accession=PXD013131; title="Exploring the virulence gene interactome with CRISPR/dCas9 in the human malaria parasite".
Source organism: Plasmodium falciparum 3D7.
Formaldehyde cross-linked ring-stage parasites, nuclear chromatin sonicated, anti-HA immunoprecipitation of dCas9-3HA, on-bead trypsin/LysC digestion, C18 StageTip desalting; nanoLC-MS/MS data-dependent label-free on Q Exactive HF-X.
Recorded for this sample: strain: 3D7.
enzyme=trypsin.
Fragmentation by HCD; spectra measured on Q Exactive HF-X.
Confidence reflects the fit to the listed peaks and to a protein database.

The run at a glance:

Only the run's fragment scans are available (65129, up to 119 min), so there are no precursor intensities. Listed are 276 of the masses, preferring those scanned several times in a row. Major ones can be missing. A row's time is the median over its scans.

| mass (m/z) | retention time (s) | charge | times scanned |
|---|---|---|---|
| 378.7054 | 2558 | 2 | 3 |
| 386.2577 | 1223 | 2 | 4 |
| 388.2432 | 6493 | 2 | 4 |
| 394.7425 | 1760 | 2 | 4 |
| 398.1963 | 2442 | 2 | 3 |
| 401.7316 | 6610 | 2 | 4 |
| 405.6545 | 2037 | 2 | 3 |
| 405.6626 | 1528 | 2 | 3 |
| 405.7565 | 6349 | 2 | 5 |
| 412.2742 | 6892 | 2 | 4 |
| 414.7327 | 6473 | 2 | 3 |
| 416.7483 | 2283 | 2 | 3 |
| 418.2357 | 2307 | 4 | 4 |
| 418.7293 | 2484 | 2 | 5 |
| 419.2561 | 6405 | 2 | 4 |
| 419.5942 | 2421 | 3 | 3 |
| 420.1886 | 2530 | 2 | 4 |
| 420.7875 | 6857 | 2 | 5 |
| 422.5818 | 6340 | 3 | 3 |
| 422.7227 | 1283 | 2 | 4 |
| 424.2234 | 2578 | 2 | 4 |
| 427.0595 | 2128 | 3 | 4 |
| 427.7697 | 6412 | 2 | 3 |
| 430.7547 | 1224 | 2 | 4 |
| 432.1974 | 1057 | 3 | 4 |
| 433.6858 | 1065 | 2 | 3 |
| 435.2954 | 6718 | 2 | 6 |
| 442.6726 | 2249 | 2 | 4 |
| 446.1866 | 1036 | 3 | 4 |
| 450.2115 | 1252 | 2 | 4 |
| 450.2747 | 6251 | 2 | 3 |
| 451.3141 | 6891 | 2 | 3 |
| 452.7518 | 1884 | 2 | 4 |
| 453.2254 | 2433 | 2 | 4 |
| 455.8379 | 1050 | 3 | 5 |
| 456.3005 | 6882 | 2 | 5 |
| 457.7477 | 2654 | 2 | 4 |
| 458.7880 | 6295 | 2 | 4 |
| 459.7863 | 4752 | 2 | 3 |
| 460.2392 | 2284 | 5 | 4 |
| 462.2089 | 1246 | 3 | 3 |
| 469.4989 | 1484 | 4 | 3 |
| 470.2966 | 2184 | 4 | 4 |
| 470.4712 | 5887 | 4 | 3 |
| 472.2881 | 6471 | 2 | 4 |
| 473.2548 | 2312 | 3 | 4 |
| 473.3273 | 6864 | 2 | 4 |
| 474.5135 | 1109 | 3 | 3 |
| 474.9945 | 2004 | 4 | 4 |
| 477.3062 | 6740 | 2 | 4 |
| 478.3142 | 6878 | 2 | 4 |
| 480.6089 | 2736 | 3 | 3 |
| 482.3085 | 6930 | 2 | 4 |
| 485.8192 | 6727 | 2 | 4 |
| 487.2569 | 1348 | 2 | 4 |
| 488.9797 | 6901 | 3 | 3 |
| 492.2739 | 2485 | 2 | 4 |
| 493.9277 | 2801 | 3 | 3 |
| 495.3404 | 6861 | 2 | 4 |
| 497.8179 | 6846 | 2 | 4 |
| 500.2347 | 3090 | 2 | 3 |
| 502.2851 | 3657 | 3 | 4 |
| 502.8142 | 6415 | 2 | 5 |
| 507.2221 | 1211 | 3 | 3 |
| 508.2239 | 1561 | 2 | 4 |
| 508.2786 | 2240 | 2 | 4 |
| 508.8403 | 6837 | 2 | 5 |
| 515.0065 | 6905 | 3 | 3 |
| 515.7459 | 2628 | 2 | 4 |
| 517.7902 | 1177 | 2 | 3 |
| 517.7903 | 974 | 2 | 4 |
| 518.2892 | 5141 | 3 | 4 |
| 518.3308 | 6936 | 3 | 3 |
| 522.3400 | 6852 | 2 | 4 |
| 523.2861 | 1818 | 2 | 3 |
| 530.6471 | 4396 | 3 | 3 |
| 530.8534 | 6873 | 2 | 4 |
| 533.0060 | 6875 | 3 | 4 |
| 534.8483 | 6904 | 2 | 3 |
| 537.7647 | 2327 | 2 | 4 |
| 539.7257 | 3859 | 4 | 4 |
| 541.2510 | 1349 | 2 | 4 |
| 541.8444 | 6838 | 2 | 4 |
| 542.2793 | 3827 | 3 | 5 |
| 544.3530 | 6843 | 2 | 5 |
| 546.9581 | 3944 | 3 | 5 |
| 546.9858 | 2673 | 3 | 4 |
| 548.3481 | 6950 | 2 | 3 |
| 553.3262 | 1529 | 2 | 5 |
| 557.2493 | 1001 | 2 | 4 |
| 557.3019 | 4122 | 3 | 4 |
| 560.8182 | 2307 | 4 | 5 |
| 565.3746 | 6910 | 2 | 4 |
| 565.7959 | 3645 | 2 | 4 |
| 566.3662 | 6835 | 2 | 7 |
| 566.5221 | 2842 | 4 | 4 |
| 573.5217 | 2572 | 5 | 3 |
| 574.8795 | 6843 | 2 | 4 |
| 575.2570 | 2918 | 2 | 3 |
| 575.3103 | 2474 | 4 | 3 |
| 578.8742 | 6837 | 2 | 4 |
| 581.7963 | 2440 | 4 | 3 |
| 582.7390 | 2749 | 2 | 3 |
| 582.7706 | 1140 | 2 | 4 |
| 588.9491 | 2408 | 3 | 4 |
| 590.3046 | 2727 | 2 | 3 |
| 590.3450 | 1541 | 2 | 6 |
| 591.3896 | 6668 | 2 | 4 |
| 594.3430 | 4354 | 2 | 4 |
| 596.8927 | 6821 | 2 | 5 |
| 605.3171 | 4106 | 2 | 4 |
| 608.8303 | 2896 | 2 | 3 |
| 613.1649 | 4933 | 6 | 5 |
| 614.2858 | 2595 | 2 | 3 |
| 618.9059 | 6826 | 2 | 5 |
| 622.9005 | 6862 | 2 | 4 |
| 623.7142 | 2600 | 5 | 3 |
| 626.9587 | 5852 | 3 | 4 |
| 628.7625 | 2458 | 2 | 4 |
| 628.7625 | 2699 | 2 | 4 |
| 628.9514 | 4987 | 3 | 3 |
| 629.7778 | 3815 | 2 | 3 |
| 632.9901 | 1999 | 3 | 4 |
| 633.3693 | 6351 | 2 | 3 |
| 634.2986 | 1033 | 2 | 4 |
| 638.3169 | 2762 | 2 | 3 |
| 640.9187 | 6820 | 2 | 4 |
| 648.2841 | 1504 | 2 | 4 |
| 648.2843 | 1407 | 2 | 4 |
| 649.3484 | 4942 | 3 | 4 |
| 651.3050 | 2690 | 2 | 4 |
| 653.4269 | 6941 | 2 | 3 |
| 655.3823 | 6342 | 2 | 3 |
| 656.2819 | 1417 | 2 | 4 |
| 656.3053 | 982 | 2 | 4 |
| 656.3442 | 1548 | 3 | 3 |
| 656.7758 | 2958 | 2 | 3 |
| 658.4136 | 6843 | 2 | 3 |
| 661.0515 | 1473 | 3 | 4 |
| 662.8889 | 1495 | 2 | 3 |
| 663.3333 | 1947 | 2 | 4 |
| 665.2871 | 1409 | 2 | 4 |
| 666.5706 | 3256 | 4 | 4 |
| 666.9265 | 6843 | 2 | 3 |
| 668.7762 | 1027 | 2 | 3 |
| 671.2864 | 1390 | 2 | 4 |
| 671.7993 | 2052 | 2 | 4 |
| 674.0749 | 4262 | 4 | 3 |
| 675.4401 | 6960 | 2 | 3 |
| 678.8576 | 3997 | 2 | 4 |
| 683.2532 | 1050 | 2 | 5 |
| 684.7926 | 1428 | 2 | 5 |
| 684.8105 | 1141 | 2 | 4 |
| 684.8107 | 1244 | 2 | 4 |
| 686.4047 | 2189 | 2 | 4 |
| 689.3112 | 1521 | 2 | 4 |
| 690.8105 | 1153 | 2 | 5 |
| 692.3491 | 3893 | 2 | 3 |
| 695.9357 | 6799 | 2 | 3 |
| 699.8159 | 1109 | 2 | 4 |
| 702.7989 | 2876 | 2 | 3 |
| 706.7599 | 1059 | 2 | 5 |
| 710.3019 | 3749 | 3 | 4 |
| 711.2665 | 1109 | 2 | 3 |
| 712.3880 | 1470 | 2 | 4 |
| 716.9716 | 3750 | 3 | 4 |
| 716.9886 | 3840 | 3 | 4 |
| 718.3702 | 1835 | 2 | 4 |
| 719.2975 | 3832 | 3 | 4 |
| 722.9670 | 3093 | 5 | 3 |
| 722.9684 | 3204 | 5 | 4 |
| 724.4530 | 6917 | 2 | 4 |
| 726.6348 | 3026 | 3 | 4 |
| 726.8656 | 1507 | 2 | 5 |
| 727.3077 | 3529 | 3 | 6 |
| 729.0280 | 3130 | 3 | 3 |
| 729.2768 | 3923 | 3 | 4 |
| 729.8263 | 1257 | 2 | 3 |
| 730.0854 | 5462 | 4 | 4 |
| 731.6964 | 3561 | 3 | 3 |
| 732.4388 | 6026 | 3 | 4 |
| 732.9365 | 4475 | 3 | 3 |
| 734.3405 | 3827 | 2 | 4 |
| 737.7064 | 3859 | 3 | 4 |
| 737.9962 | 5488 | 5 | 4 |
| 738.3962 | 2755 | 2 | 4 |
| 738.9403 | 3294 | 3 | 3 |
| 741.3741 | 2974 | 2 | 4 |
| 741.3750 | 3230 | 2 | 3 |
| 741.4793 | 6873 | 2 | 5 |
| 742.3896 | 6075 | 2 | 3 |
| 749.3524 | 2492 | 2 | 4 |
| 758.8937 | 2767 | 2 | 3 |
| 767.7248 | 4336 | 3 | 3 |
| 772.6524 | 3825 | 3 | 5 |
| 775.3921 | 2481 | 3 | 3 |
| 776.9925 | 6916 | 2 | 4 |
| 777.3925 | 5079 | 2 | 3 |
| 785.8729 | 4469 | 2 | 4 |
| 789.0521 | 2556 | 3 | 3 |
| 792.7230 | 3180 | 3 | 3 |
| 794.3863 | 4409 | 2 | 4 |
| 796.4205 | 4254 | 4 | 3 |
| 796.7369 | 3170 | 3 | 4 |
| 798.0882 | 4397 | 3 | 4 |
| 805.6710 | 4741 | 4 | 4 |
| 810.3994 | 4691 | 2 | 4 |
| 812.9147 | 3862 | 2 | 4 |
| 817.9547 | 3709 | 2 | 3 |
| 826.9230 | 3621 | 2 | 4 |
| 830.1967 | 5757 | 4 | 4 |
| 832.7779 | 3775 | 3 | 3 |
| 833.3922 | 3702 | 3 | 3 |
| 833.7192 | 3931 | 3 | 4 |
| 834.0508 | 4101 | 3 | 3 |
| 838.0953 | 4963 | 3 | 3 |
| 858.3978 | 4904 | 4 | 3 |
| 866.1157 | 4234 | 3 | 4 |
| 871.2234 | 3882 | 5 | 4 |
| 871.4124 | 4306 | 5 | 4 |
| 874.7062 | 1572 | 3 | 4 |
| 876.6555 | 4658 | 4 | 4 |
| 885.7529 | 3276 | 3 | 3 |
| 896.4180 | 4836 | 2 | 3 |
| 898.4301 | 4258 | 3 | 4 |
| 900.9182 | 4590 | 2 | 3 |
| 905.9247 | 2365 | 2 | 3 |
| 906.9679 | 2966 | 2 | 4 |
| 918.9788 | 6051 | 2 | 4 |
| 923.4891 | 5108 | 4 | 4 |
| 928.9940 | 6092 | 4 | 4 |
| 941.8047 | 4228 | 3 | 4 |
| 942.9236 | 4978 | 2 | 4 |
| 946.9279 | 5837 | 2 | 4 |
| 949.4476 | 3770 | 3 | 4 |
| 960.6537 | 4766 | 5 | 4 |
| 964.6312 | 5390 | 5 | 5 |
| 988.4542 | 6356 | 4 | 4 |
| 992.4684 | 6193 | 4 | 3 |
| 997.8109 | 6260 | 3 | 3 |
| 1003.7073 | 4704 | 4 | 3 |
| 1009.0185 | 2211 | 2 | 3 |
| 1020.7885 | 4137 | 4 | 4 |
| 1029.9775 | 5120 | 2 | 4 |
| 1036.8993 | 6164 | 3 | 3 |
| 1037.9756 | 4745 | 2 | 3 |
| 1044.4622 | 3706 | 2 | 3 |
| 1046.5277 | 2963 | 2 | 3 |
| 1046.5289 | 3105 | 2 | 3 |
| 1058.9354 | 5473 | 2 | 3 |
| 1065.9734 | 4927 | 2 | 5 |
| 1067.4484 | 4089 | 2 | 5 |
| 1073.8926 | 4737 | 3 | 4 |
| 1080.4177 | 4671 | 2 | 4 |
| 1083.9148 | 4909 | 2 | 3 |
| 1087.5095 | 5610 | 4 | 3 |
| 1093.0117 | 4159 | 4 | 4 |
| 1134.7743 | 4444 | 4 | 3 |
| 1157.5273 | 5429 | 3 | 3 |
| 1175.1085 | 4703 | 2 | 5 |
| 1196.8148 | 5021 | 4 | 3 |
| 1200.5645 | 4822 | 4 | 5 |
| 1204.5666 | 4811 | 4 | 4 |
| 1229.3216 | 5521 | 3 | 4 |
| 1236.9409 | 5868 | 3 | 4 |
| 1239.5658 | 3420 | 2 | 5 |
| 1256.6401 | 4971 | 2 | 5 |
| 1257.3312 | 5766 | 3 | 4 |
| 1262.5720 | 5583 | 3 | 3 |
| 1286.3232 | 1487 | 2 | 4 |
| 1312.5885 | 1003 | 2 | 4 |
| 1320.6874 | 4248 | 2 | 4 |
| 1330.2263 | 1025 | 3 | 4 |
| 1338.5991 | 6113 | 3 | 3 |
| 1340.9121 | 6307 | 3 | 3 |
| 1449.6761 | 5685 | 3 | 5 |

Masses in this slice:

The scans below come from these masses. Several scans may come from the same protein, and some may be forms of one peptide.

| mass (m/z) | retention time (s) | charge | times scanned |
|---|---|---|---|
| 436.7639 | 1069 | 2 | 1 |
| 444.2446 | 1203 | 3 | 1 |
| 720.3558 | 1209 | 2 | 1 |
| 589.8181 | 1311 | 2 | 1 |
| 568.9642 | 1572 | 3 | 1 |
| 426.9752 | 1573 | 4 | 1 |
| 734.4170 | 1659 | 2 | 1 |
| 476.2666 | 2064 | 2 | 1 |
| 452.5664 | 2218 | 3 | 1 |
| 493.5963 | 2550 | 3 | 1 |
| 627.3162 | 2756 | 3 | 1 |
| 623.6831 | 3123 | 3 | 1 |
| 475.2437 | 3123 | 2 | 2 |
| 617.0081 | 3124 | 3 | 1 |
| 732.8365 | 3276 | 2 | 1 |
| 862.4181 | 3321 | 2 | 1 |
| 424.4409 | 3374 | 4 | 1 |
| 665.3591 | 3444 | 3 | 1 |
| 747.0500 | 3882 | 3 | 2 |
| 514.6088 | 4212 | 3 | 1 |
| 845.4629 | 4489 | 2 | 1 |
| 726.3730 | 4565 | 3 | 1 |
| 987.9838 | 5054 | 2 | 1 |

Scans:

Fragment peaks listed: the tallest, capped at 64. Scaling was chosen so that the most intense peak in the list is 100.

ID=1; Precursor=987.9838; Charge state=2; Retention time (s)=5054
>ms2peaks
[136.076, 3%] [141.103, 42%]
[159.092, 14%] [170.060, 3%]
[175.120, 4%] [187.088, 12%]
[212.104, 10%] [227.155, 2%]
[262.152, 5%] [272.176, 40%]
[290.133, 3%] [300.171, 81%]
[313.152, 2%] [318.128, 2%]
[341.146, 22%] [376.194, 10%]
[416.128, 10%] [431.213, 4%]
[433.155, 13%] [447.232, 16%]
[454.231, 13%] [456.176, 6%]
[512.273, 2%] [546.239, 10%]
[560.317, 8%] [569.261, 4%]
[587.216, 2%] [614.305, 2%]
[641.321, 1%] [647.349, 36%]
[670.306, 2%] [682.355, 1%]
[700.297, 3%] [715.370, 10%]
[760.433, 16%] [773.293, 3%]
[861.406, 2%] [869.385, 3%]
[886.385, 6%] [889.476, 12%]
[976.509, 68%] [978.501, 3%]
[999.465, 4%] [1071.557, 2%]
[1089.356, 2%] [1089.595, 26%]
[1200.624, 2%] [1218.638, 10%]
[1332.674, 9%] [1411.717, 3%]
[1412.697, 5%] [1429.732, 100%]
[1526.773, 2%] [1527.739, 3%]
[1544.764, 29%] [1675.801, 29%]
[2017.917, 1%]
Best hit: IWMDPNEISEISLANSR, probability 99%
Protein: 60S ribosomal protein L19 (PF3D7_0614500, C6KSY6)
Assignments: 1429.732 y13, 300.171 b2, 976.509 y9, 272.176 a2, 647.349 y6, 1675.801 y15, 1544.764 y14, 1089.595 y10, 341.146 internal PNE, 760.433 y7, 447.232 y4, 159.092 Imm-W, 433.155 internal WMD, 454.231 internal PNEI, 889.476 y8, 212.104 internal PN, 546.239 b4, 715.370 y13++, 376.194 y3, 1218.638 y11, 1332.674 y12, 560.317 y5, 456.176 internal DPNE, 886.385 b7, 1412.697 y13-NH3, 262.152 y2, 431.213 b3, 999.465 b8, 175.120 y1, 1411.717 y13-H2O, 290.133 internal WM-CO, 1527.739 y14-NH3, 1200.624 y11-H2O, 670.306 internal PNEISE, 318.128 internal WM

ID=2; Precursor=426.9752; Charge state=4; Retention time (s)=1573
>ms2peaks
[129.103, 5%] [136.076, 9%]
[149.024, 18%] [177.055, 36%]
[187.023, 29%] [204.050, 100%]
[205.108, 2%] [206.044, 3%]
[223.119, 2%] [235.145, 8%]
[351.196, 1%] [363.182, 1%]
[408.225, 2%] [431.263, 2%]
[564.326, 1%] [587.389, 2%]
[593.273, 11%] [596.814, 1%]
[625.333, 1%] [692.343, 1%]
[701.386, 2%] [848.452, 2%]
Best hit: LDNIDAKETSTVDRK, probability 60%
Protein: Inner membrane complex protein 1c, putative (PF3D7_1003600, Q8IK01), if the peptide is right
Assignments: 129.103 y1-H2O, 625.333 y11++

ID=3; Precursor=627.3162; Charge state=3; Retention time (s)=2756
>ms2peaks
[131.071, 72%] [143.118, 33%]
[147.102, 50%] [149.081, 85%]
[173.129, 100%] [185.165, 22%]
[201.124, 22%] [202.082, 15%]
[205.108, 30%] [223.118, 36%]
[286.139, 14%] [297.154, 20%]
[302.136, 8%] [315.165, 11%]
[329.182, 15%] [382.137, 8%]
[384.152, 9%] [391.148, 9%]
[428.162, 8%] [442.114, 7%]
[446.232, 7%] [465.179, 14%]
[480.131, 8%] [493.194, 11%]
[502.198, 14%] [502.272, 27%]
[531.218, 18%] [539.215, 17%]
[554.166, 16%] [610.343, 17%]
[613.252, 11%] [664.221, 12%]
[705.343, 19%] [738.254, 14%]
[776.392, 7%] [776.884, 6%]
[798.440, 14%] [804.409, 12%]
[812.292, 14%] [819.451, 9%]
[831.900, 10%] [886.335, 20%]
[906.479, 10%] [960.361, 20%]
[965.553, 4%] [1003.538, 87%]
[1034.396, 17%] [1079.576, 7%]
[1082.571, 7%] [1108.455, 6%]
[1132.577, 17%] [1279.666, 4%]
Best hit: SIQASNFEPSGSMQLKR, probability 90%
Protein: Inner membrane complex protein 1c, putative (PF3D7_1003600, Q8IK01)
Assignments: 173.129 a2, 1003.538 y9, 502.272 y9++, 201.124 b2, 1132.577 y10, 329.182 b3, 831.900 y15-NH3++, 906.479 y8, 819.451 y7, 776.392 y14++

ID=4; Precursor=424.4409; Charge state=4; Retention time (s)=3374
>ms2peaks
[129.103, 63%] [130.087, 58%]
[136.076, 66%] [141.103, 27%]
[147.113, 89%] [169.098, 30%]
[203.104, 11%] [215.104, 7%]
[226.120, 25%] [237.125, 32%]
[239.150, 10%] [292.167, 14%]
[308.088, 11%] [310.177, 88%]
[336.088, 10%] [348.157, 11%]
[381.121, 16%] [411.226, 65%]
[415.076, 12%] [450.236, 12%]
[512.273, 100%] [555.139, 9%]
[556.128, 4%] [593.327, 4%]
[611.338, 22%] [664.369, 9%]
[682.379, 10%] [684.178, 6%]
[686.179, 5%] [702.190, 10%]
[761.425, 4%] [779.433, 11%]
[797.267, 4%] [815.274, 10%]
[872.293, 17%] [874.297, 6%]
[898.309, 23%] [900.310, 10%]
Best hit: no confident match

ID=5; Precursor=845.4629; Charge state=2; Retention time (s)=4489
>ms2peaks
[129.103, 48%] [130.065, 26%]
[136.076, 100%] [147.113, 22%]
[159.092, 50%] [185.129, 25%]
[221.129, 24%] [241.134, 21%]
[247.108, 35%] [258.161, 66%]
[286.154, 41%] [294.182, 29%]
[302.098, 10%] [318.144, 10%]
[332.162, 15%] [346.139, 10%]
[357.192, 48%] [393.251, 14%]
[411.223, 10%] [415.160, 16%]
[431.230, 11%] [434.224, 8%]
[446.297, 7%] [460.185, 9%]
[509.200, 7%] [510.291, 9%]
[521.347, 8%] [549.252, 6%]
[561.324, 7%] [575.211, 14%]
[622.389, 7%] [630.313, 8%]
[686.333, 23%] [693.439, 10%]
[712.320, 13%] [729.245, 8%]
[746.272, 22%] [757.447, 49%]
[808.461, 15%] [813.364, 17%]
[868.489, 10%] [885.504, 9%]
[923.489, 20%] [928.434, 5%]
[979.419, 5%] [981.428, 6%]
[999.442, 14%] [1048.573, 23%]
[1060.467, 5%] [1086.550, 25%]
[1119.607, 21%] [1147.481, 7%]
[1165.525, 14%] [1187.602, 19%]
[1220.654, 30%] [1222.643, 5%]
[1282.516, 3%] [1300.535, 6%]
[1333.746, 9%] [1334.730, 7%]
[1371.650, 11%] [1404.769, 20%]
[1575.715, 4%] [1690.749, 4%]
Best hit: WVALTAYQPVDVVTK, probability 99%
Protein: Inner membrane complex protein 1c, putative (PF3D7_1003600, Q8IK01)
Assignments: 136.076 Imm-Y, 258.161 a2, 159.092 Imm-W, 757.447 y7, 129.103 y1-H2O, 357.192 b3, 286.154 b2, 1220.654 y11, 185.129 internal AL, 1048.573 y9, 147.113 y1, 1119.607 y10, 1404.769 y13, 411.223 internal PVDV, 885.504 y8, 1333.746 y12, 510.291 internal PVDVV, 446.297 y4, 561.324 y5

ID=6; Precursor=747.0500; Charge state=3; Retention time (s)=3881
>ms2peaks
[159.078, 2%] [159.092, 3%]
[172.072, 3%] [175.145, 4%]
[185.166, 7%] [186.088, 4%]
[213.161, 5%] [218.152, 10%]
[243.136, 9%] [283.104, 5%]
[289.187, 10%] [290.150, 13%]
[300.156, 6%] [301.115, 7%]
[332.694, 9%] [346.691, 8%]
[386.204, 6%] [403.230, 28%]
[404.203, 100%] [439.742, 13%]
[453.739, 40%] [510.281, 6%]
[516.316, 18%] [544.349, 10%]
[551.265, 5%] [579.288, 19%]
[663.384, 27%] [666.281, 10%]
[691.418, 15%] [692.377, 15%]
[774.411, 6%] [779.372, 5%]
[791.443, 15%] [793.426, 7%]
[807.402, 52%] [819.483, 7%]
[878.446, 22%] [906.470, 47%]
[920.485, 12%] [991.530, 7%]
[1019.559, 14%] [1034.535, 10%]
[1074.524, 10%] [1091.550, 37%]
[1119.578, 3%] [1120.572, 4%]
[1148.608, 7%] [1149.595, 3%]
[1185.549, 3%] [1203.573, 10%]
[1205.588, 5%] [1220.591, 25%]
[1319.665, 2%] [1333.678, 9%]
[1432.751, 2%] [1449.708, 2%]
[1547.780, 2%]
Best hit: no peptide assigned

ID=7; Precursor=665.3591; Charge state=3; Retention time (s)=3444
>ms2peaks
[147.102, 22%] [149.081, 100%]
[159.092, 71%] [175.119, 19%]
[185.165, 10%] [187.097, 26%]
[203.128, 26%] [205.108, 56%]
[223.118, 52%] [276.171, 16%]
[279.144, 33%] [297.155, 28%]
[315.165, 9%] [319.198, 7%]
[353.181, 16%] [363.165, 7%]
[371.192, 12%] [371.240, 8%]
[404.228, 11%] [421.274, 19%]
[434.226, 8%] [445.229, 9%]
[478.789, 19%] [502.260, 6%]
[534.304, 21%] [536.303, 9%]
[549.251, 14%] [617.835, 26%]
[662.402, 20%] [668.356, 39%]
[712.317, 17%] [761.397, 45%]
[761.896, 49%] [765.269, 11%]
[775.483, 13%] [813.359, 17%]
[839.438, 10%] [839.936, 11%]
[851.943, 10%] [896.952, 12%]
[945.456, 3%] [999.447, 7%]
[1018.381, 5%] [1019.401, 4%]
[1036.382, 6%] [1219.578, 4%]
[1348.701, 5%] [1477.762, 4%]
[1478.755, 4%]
Best hit: FKQIEDSEEIIKYVPR, probability 99%
Protein: Inner membrane complex protein 1c, putative (PF3D7_1003600, Q8IK01)
Assignments: 761.397 b6, 534.304 y4, 662.402 y5, 175.119 y1, 276.171 b2, 775.483 y6, 404.228 b3, 315.165 b5-NH3++, 371.240 y3, 1348.701 y11, 1478.755 y12 M+1, 1477.762 y12, 1219.578 b10

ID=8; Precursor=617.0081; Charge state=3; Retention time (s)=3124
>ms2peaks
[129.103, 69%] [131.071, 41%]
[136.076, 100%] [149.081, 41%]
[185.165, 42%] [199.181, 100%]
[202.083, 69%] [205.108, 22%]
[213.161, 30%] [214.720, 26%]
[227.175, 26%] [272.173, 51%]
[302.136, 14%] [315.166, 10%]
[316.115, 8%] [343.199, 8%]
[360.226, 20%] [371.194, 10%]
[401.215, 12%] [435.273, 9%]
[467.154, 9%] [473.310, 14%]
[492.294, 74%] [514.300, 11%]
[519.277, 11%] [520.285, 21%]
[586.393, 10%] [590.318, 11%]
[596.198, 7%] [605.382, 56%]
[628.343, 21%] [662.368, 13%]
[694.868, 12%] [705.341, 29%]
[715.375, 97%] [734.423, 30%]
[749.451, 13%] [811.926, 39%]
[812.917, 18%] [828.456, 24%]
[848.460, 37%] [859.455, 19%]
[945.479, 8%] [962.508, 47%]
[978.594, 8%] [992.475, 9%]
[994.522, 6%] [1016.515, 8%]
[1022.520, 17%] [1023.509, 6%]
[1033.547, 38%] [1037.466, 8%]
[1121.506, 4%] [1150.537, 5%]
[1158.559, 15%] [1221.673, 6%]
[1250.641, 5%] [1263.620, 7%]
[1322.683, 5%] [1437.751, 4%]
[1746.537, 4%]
Best hit: IINADTDQTKYIINVK, probability 99%
Protein: 26S protease regulatory subunit 7, putative (PF3D7_1311500, Q8IEK3)
Assignments: 136.076 Imm-Y, 199.181 a2, 129.103 y1-H2O, 811.926 y14++, 227.175 b2, 360.226 y3, 859.455 y15-H2O++, 473.310 y4, 749.451 y6, 586.393 y5, 978.594 y8, 343.199 y3-NH3, 1263.620 b11, 1221.673 y10, 1437.751 y12
Probable co-eluting peptide: SNANNELGFLR [z=2] - 202.083 b2, 435.273 y3, 492.294 y4, 734.423 y6, 848.460 y7, 962.508 y8, 1033.547 y9

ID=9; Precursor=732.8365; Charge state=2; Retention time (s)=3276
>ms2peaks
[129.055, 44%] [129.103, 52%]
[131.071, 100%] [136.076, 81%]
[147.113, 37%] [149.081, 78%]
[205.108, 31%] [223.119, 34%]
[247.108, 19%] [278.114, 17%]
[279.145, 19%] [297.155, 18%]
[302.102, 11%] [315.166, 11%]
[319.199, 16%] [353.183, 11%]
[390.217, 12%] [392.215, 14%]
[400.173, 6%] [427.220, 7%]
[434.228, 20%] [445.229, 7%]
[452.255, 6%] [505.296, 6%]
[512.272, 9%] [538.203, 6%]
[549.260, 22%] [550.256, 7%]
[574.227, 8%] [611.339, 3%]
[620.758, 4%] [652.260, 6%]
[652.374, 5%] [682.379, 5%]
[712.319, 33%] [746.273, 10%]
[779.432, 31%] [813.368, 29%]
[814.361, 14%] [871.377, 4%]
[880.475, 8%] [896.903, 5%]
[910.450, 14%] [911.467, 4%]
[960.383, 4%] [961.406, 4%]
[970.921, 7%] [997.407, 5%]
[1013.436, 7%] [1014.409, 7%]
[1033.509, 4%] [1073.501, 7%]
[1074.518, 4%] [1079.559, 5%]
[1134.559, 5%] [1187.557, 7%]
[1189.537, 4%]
Best hit: YNNYEEFISASK, probability 99%
Protein: Protein DOP1 homolog PFC0245c (PFC0245c, O97239)
Assignments: 136.076 Imm-Y, 129.103 y1-H2O, 147.113 y1, 278.114 b2, 910.450 y8, 392.215 y4, 1073.501 y9, 1187.557 y10, 538.203 b4-NH3, 505.296 y5, 652.374 y6, 960.383 b7

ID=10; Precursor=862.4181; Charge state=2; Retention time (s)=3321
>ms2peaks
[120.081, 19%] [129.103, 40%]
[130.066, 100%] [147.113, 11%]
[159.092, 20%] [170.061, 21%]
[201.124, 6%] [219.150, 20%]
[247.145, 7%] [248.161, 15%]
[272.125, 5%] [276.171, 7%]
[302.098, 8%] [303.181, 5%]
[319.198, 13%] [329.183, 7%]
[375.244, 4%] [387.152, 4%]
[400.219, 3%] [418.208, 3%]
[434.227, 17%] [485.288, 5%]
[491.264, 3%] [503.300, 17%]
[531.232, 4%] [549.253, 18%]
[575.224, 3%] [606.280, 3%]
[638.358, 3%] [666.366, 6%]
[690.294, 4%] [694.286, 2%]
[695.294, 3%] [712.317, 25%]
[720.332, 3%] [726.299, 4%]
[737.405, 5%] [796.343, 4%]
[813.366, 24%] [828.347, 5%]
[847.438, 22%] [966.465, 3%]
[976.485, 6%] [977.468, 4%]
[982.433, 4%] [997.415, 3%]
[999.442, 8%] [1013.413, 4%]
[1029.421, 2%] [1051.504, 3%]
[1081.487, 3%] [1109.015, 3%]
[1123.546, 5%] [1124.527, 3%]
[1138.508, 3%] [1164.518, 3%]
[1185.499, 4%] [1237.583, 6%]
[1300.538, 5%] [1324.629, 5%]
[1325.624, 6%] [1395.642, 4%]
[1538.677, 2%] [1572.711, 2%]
Relative to scan 3, the neutral mass is about 156.11 Da lighter. Recurring here: scan 3's b2 and b3. Moved by the same mass: scan 3's y9 to 847.438 (y8 here), y10 to 976.485 (y9 here).
Best hit: SIQASNFEPSGSMQLK, probability 99%
Protein: Inner membrane complex protein 1c, putative (PF3D7_1003600, Q8IK01)
Assignments: 129.103 y1-H2O, 847.438 y8, 120.081 Imm-F, 147.113 y1, 329.183 b3, 1237.583 y11, 1325.624 y12 M+1, 201.124 b2, 976.485 y9, 1324.629 y12, 1123.546 y10, 1395.642 y13, 400.219 b4

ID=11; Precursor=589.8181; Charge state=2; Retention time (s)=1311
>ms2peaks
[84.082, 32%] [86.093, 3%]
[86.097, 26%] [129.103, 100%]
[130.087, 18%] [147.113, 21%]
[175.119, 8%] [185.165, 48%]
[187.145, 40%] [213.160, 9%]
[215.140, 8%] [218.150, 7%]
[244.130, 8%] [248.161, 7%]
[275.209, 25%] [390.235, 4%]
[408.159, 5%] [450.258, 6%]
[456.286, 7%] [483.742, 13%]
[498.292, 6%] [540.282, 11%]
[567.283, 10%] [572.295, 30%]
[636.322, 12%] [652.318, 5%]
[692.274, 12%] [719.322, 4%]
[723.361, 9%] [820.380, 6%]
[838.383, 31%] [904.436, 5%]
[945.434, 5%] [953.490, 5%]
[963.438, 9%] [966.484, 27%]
Best hit: VLKDAMMDKK, probability 99%
Protein: Heat shock 70 kDa protein (P11144)
Assignments: 129.103 y1-H2O, 185.165 a2, 84.082 Imm-K-NH3, 838.383 y7, 966.484 y8, 86.097 Imm-L/I, 275.209 y2, 147.113 y1, 130.087 y1-NH3, 483.742 y8++, 540.282 y9++, 723.361 y6, 213.160 b2, 244.130 internal KD, 456.286 b4, 820.380 y7-H2O, 904.436 b8, 652.318 y5, 390.235 y3

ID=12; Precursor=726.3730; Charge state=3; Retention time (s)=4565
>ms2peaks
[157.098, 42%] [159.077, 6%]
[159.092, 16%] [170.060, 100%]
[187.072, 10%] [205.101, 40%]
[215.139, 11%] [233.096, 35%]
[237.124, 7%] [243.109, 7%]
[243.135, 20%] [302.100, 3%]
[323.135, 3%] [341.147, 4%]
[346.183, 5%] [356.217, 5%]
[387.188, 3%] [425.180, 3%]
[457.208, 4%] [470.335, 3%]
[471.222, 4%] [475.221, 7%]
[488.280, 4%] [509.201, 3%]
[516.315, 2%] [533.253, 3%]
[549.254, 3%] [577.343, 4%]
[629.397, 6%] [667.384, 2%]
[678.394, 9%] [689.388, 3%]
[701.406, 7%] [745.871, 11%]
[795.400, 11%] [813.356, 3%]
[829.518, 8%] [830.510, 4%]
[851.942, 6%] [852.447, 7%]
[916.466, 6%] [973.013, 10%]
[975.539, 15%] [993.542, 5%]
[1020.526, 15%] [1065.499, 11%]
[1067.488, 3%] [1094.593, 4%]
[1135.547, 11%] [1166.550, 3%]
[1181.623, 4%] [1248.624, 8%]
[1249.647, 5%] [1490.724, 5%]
Best hit: TMLEIVNQLDGFDNRGNIK, probability 99%
Protein: 26S protease regulatory subunit 7, putative (PF3D7_1311500, Q8IEK3)
Assignments: 205.101 a2, 233.096 b2, 1020.526 y9, 745.871 y13++, 795.400 y14++, 1135.547 y10, 973.013 y17++, 1248.624 y11, 701.406 y6, 475.221 b4, 852.447 y15++ M+1, 916.466 y16++, 851.942 y15++, 356.217 internal LEI, 346.183 b3, 1490.724 y13, 471.222 internal NQLD, 457.208 b4-H2O

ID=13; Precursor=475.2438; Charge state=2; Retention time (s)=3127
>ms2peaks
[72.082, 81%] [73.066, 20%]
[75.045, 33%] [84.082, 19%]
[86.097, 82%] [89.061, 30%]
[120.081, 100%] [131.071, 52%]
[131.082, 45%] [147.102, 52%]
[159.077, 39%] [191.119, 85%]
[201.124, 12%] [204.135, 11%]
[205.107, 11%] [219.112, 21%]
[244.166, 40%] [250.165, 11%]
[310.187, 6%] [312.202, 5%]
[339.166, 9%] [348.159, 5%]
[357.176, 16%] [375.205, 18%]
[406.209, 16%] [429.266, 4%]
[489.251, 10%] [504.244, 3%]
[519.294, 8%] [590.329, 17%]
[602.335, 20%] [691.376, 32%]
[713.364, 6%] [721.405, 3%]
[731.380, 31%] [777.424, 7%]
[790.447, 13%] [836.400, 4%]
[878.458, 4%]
Best hit: AFEINMPK, probability 99%
Protein: Coronin (PF3D7_1251200, Q8I4S2)
Assignments: 120.081 Imm-F, 191.119 a2, 86.097 Imm-L/I, 244.166 y2, 731.380 y6, 219.112 b2, 602.335 y5, 84.082 Imm-K-NH3, 375.205 y3, 357.176 internal EIN, 489.251 y4, 339.166 internal EIN-H2O, 713.364 y6-H2O, 348.159 b3, 878.458 y7, 504.244 internal FEIN

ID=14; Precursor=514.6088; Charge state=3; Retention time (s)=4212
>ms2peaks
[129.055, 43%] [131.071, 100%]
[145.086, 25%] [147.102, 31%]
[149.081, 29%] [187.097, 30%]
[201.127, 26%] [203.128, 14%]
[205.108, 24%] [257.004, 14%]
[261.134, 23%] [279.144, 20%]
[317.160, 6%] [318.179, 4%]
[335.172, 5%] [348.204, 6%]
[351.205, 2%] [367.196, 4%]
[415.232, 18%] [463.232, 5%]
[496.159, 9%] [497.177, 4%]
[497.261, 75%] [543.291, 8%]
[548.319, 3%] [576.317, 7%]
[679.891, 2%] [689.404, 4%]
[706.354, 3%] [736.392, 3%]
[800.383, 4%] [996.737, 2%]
Best hit: DLPHIIFYGAPGGGK, probability 90%
Protein: Replication factor C subunit 5, putative (PF3D7_1111100, Q8IIQ1)
Assignments: 201.127 a2, 415.232 y5, 543.291 y7, 576.317 b5, 463.232 b4, 689.404 b6, 318.179 y4, 706.354 y8, 548.319 a5

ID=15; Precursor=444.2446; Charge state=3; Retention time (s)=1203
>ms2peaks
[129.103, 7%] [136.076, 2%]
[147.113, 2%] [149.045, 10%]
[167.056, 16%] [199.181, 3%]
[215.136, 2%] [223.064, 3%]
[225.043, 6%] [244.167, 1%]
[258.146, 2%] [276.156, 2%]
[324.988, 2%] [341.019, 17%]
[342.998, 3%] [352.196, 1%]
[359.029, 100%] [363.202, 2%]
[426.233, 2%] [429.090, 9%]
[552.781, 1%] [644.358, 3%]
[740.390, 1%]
Best hit: LLKENVDKDEK, probability 90%
Protein: 60S ribosomal protein L23 (PF3D7_1323400, Q8IE82)
Assignments: 129.103 y1-H2O, 199.181 a2, 147.113 y1, 258.146 y2-H2O, 276.156 y2, 552.781 y9++

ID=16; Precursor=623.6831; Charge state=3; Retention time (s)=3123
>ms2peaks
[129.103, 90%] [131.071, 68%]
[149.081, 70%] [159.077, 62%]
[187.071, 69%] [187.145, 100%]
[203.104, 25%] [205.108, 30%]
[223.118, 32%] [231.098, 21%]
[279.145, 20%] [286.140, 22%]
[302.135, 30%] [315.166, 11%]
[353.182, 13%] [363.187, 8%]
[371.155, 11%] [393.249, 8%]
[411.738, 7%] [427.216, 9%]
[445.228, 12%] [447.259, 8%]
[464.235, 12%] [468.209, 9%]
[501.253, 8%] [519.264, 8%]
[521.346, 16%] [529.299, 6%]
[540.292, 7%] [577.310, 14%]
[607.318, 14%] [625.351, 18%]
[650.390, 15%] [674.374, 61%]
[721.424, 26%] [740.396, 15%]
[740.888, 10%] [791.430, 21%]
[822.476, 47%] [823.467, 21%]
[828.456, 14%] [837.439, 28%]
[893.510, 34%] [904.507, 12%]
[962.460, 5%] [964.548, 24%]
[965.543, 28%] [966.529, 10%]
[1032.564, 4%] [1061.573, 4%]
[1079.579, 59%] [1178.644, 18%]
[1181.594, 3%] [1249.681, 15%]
Best hit: TLDKYGLIKYPLTSEK, probability 90%
Protein: 60S ribosomal protein L23 (PF3D7_1323400, Q8IE82)
Assignments: 187.145 a2, 129.103 y1-H2O, 674.374 y6, 837.439 y7, 965.543 y8, 791.430 b7, 1178.644 b10-NH3, 577.310 y5, 464.235 y4, 904.507 b8, 363.187 y3, 447.259 internal YGLI, 1061.573 y9-NH3
Probable co-eluting peptide: GETTTEAVDAATAEKVFK [z=3] - 187.071 b2, 393.249 y3, 521.346 y4, 650.390 y5, 721.424 y6, 822.476 y7, 893.510 y8, 964.548 y9, 1079.579 y10, 1249.681 y12

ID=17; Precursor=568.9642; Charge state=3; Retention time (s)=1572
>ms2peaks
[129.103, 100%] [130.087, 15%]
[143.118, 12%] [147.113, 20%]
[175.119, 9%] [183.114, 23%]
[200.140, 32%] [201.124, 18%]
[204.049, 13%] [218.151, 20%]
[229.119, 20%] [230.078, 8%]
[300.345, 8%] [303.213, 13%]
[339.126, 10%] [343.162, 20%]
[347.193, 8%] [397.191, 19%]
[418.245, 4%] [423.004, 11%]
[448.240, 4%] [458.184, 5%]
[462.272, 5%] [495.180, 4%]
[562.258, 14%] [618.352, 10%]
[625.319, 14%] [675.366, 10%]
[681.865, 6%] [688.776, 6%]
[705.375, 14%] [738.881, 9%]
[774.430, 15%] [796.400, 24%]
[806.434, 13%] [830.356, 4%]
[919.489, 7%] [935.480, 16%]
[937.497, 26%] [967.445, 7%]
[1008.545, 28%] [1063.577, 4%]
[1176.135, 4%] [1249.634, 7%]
Best hit: LDNIDAKETSTVDRK, probability 99%
Protein: Inner membrane complex protein 1c, putative (PF3D7_1003600, Q8IK01)
Assignments: 129.103 y1-H2O, 796.400 y14++, 343.162 b3, 229.119 b2, 147.113 y1, 201.124 a2, 935.480 y8, 130.087 y1-NH3, 625.319 y11++, 806.434 y7, 303.213 y2, 618.352 y5, 738.881 y13++, 1249.634 y11, 681.865 y12++, 1063.577 y9, 418.245 y3

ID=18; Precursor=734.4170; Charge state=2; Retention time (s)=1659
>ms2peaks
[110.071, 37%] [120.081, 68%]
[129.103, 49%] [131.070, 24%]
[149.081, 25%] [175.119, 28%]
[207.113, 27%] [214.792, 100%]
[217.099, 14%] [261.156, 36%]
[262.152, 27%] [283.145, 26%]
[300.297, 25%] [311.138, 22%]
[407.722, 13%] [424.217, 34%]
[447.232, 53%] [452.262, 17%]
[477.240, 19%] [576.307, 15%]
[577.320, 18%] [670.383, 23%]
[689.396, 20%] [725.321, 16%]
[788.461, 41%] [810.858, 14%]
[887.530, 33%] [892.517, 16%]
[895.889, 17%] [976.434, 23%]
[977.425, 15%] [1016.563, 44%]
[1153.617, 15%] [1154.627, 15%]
Best hit: KSVHEVVLVGGSTR, probability 99%
Protein: Heat shock 70 kDa protein (P11144)
Assignments: 1016.563 y10, 788.461 y8, 110.071 Imm-H, 887.530 y9, 175.119 y1, 670.383 y13++, 689.396 y7, 477.240 y5, 577.320 y11++, 452.262 b4, 892.517 b8, 1154.627 y11 M+1, 1153.617 y11, 576.307 y6

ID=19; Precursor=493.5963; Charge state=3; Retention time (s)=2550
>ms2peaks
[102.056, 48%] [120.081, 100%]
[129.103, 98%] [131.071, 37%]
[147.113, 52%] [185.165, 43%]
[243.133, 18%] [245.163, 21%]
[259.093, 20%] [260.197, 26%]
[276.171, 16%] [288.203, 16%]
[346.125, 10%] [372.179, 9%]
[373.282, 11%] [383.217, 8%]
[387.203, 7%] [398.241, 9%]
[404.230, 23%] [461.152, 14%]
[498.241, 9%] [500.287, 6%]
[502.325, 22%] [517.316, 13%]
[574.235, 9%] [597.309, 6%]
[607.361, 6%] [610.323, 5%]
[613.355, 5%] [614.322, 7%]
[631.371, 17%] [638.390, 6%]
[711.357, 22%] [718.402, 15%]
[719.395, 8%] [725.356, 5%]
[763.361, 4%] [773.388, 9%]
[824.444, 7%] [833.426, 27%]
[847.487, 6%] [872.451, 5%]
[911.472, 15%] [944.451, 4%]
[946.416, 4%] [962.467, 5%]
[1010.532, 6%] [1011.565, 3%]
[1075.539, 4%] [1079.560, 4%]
Relative to scan 7, this peptide measures about 515.29 Da lighter. Shared peaks include that scan's b2 and b3. Shifted by that mass: that scan's y5 to 147.113 (y1 here), y6 to 260.197 (y2 here), y11 to 833.426 (y7 here), y12 to 962.467 (y8 here).
Best hit: FKQIEDSEEIIK, probability 99%
Protein: Inner membrane complex protein 1c, putative (PF3D7_1003600, Q8IK01)
Assignments: 120.081 Imm-F, 129.103 y1-H2O, 147.113 y1, 102.056 Imm-E, 833.426 y7, 260.197 y2, 404.230 b3, 502.325 y4, 259.093 internal EE, 243.133 internal IE, 631.371 y5, 276.171 b2, 718.402 y6, 461.152 internal EDSE, 517.316 b4, 373.282 y3, 346.125 internal SEE, 372.179 internal EEI, 387.203 b3-NH3, 500.287 b4-NH3, 613.355 y5-H2O, 962.467 y8, 944.451 y8-H2O
Probable co-eluting peptide: VIEEVSINVDHAR [z=3] - 383.217 y3, 498.241 y4, 597.309 y5, 711.357 y6, 824.444 y7, 911.472 y8

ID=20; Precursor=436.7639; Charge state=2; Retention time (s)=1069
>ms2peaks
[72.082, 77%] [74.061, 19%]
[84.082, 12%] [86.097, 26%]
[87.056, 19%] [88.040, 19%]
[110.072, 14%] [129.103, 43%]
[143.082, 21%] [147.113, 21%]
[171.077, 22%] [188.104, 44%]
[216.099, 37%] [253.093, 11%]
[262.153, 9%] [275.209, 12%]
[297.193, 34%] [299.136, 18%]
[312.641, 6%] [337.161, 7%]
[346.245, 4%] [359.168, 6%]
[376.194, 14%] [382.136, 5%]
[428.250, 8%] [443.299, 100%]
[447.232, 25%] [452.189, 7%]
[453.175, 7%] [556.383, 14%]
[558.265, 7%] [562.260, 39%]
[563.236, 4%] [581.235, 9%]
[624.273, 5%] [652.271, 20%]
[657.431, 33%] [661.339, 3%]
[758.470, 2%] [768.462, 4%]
Best hit: NTTIPAKK, probability 99%
Protein: Heat shock 70 kDa protein (P11144)
Assignments: 443.299 y4, 188.104 a2, 129.103 y1-H2O, 216.099 b2, 297.193 internal PAK, 657.431 y6, 86.097 Imm-L/I, 147.113 y1, 87.056 a1, 74.061 Imm-T, 299.136 b3-H2O, 556.383 y5, 275.209 y2, 84.082 Imm-K-NH3, 428.250 parent-NH3++, 346.245 y3

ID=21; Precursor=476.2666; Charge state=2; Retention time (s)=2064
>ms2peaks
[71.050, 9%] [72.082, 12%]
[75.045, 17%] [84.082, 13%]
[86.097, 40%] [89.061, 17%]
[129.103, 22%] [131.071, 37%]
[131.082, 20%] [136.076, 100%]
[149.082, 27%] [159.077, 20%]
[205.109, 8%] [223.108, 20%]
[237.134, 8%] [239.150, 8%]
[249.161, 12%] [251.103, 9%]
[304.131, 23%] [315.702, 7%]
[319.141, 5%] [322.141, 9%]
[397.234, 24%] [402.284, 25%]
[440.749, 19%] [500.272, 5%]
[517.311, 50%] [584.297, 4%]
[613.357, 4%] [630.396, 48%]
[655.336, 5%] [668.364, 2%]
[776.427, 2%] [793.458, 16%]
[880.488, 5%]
Best hit: ASYDVIRK, probability 35%
Protein: Uncharacterized protein (PF3D7_1310400, Q8IEL1), if the peptide is right
Assignments: 136.076 Imm-Y, 630.396 y5, 86.097 Imm-L/I, 397.234 y6++, 304.131 b3-H2O, 129.103 y1-H2O, 159.077 b2, 223.108 internal SY-CO, 131.082 a2, 440.749 y7++, 793.458 y6, 84.082 Imm-K-NH3, 72.082 Imm-V, 322.141 b3, 251.103 internal SY, 315.702 y5++, 880.488 y7, 776.427 y6-NH3

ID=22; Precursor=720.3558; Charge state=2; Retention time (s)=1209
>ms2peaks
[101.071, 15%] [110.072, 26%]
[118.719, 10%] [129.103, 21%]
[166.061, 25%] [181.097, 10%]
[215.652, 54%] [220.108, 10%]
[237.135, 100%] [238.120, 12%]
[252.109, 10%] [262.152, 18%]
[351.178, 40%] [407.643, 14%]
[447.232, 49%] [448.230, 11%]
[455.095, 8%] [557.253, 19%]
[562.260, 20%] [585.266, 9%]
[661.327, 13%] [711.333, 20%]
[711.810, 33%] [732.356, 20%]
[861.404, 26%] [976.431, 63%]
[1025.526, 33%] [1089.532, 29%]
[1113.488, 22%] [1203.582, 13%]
Best hit: VHNPM[Oxidation]INTNQQK, probability 90%
Protein: 40S ribosomal protein S17, putative (PF3D7_1242700, Q8I502)
Assignments: 237.135 b2, 351.178 b3, 1089.532 y9, 110.072 Imm-H, 129.103 y1-H2O, 732.356 y6, 101.071 Imm-Q, 1203.582 y10, 448.230 b4

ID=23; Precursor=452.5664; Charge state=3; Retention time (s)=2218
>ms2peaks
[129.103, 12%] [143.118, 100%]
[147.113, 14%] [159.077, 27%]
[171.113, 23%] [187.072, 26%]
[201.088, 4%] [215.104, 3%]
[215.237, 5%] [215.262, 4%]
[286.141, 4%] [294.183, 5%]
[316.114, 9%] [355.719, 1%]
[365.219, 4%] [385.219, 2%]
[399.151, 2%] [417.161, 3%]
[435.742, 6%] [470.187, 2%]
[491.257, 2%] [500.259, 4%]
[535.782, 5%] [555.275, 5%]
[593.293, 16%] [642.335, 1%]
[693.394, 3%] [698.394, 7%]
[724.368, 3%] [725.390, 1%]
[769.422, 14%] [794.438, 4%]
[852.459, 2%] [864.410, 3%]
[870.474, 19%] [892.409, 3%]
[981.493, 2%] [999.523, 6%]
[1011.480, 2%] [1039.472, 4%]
Best hit: no peptide assigned

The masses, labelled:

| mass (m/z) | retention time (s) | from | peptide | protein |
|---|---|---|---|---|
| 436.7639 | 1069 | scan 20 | NTTIPAKK | Heat shock 70 kDa protein (P11144) |
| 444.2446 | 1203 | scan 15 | LLKENVDKDEK | 60S ribosomal protein L23 (Q8IE82) |
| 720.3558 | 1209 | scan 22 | VHNPM[Oxidation]INTNQQK | 40S ribosomal protein S17, putative (Q8I502) |
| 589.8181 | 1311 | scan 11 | VLKDAMMDKK | Heat shock 70 kDa protein (P11144) |
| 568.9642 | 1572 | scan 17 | LDNIDAKETSTVDRK | Inner membrane complex protein 1c, putative (Q8IK01) |
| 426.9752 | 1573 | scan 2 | LDNIDAKETSTVDRK (uncertain) | Inner membrane complex protein 1c, putative (Q8IK01), if the peptide is right |
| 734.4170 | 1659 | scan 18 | KSVHEVVLVGGSTR | Heat shock 70 kDa protein (P11144) |
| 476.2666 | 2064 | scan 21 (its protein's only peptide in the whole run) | ASYDVIRK (only a guess) | Uncharacterized protein (Q8IEL1), if the peptide is right (rests on one peptide) |
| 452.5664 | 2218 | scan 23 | unknown | - |
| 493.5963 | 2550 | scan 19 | FKQIEDSEEIIK | Inner membrane complex protein 1c, putative (Q8IK01) |
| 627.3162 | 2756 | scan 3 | SIQASNFEPSGSMQLKR | Inner membrane complex protein 1c, putative (Q8IK01) |
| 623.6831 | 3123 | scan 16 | TLDKYGLIKYPLTSEK | 60S ribosomal protein L23 (Q8IE82) |
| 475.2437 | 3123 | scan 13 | AFEINMPK | Coronin (Q8I4S2) |
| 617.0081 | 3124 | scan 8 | IINADTDQTKYIINVK | 26S protease regulatory subunit 7, putative (Q8IEK3) |
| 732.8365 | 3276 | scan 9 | YNNYEEFISASK | PFC0245c |
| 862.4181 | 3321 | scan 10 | SIQASNFEPSGSMQLK | Inner membrane complex protein 1c, putative (Q8IK01) |
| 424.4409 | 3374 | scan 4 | unknown | - |
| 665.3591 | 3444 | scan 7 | FKQIEDSEEIIKYVPR | Inner membrane complex protein 1c, putative (Q8IK01) |
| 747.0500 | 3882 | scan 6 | unknown | - |
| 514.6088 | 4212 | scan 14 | DLPHIIFYGAPGGGK | Replication factor C subunit 5, putative (Q8IIQ1) |
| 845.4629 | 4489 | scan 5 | WVALTAYQPVDVVTK | Inner membrane complex protein 1c, putative (Q8IK01) |
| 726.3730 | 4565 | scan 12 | TMLEIVNQLDGFDNRGNIK | 26S protease regulatory subunit 7, putative (Q8IEK3) |
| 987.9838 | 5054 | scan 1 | IWMDPNEISEISLANSR | 60S ribosomal protein L19 (C6KSY6) |

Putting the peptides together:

- Scans 3, 5, 7, 10, 17 and 19: 6 peptides of Inner membrane complex protein 1c, putative (PF3D7_1003600, Q8IK01). These scans cover residues 14-43, 140-155 and 248-264 of its 281 residues. Scan 2 may belong here too.
- Scans 8 and 12: 2 peptides of 26S protease regulatory subunit 7, putative (PF3D7_1311500, Q8IEK3). These scans cover residues 88-103 and 285-303 of its 420 residues.
- Scans 11, 18 and 20: 3 peptides of Heat shock 70 kDa protein (P11144). These scans cover residues 333-355 and 430-437 of its 681 residues.
- Scans 15 and 16: 2 peptides of 60S ribosomal protein L23 (PF3D7_1323400, Q8IE82). These scans cover residues 59-69 and 104-119 of its 190 residues.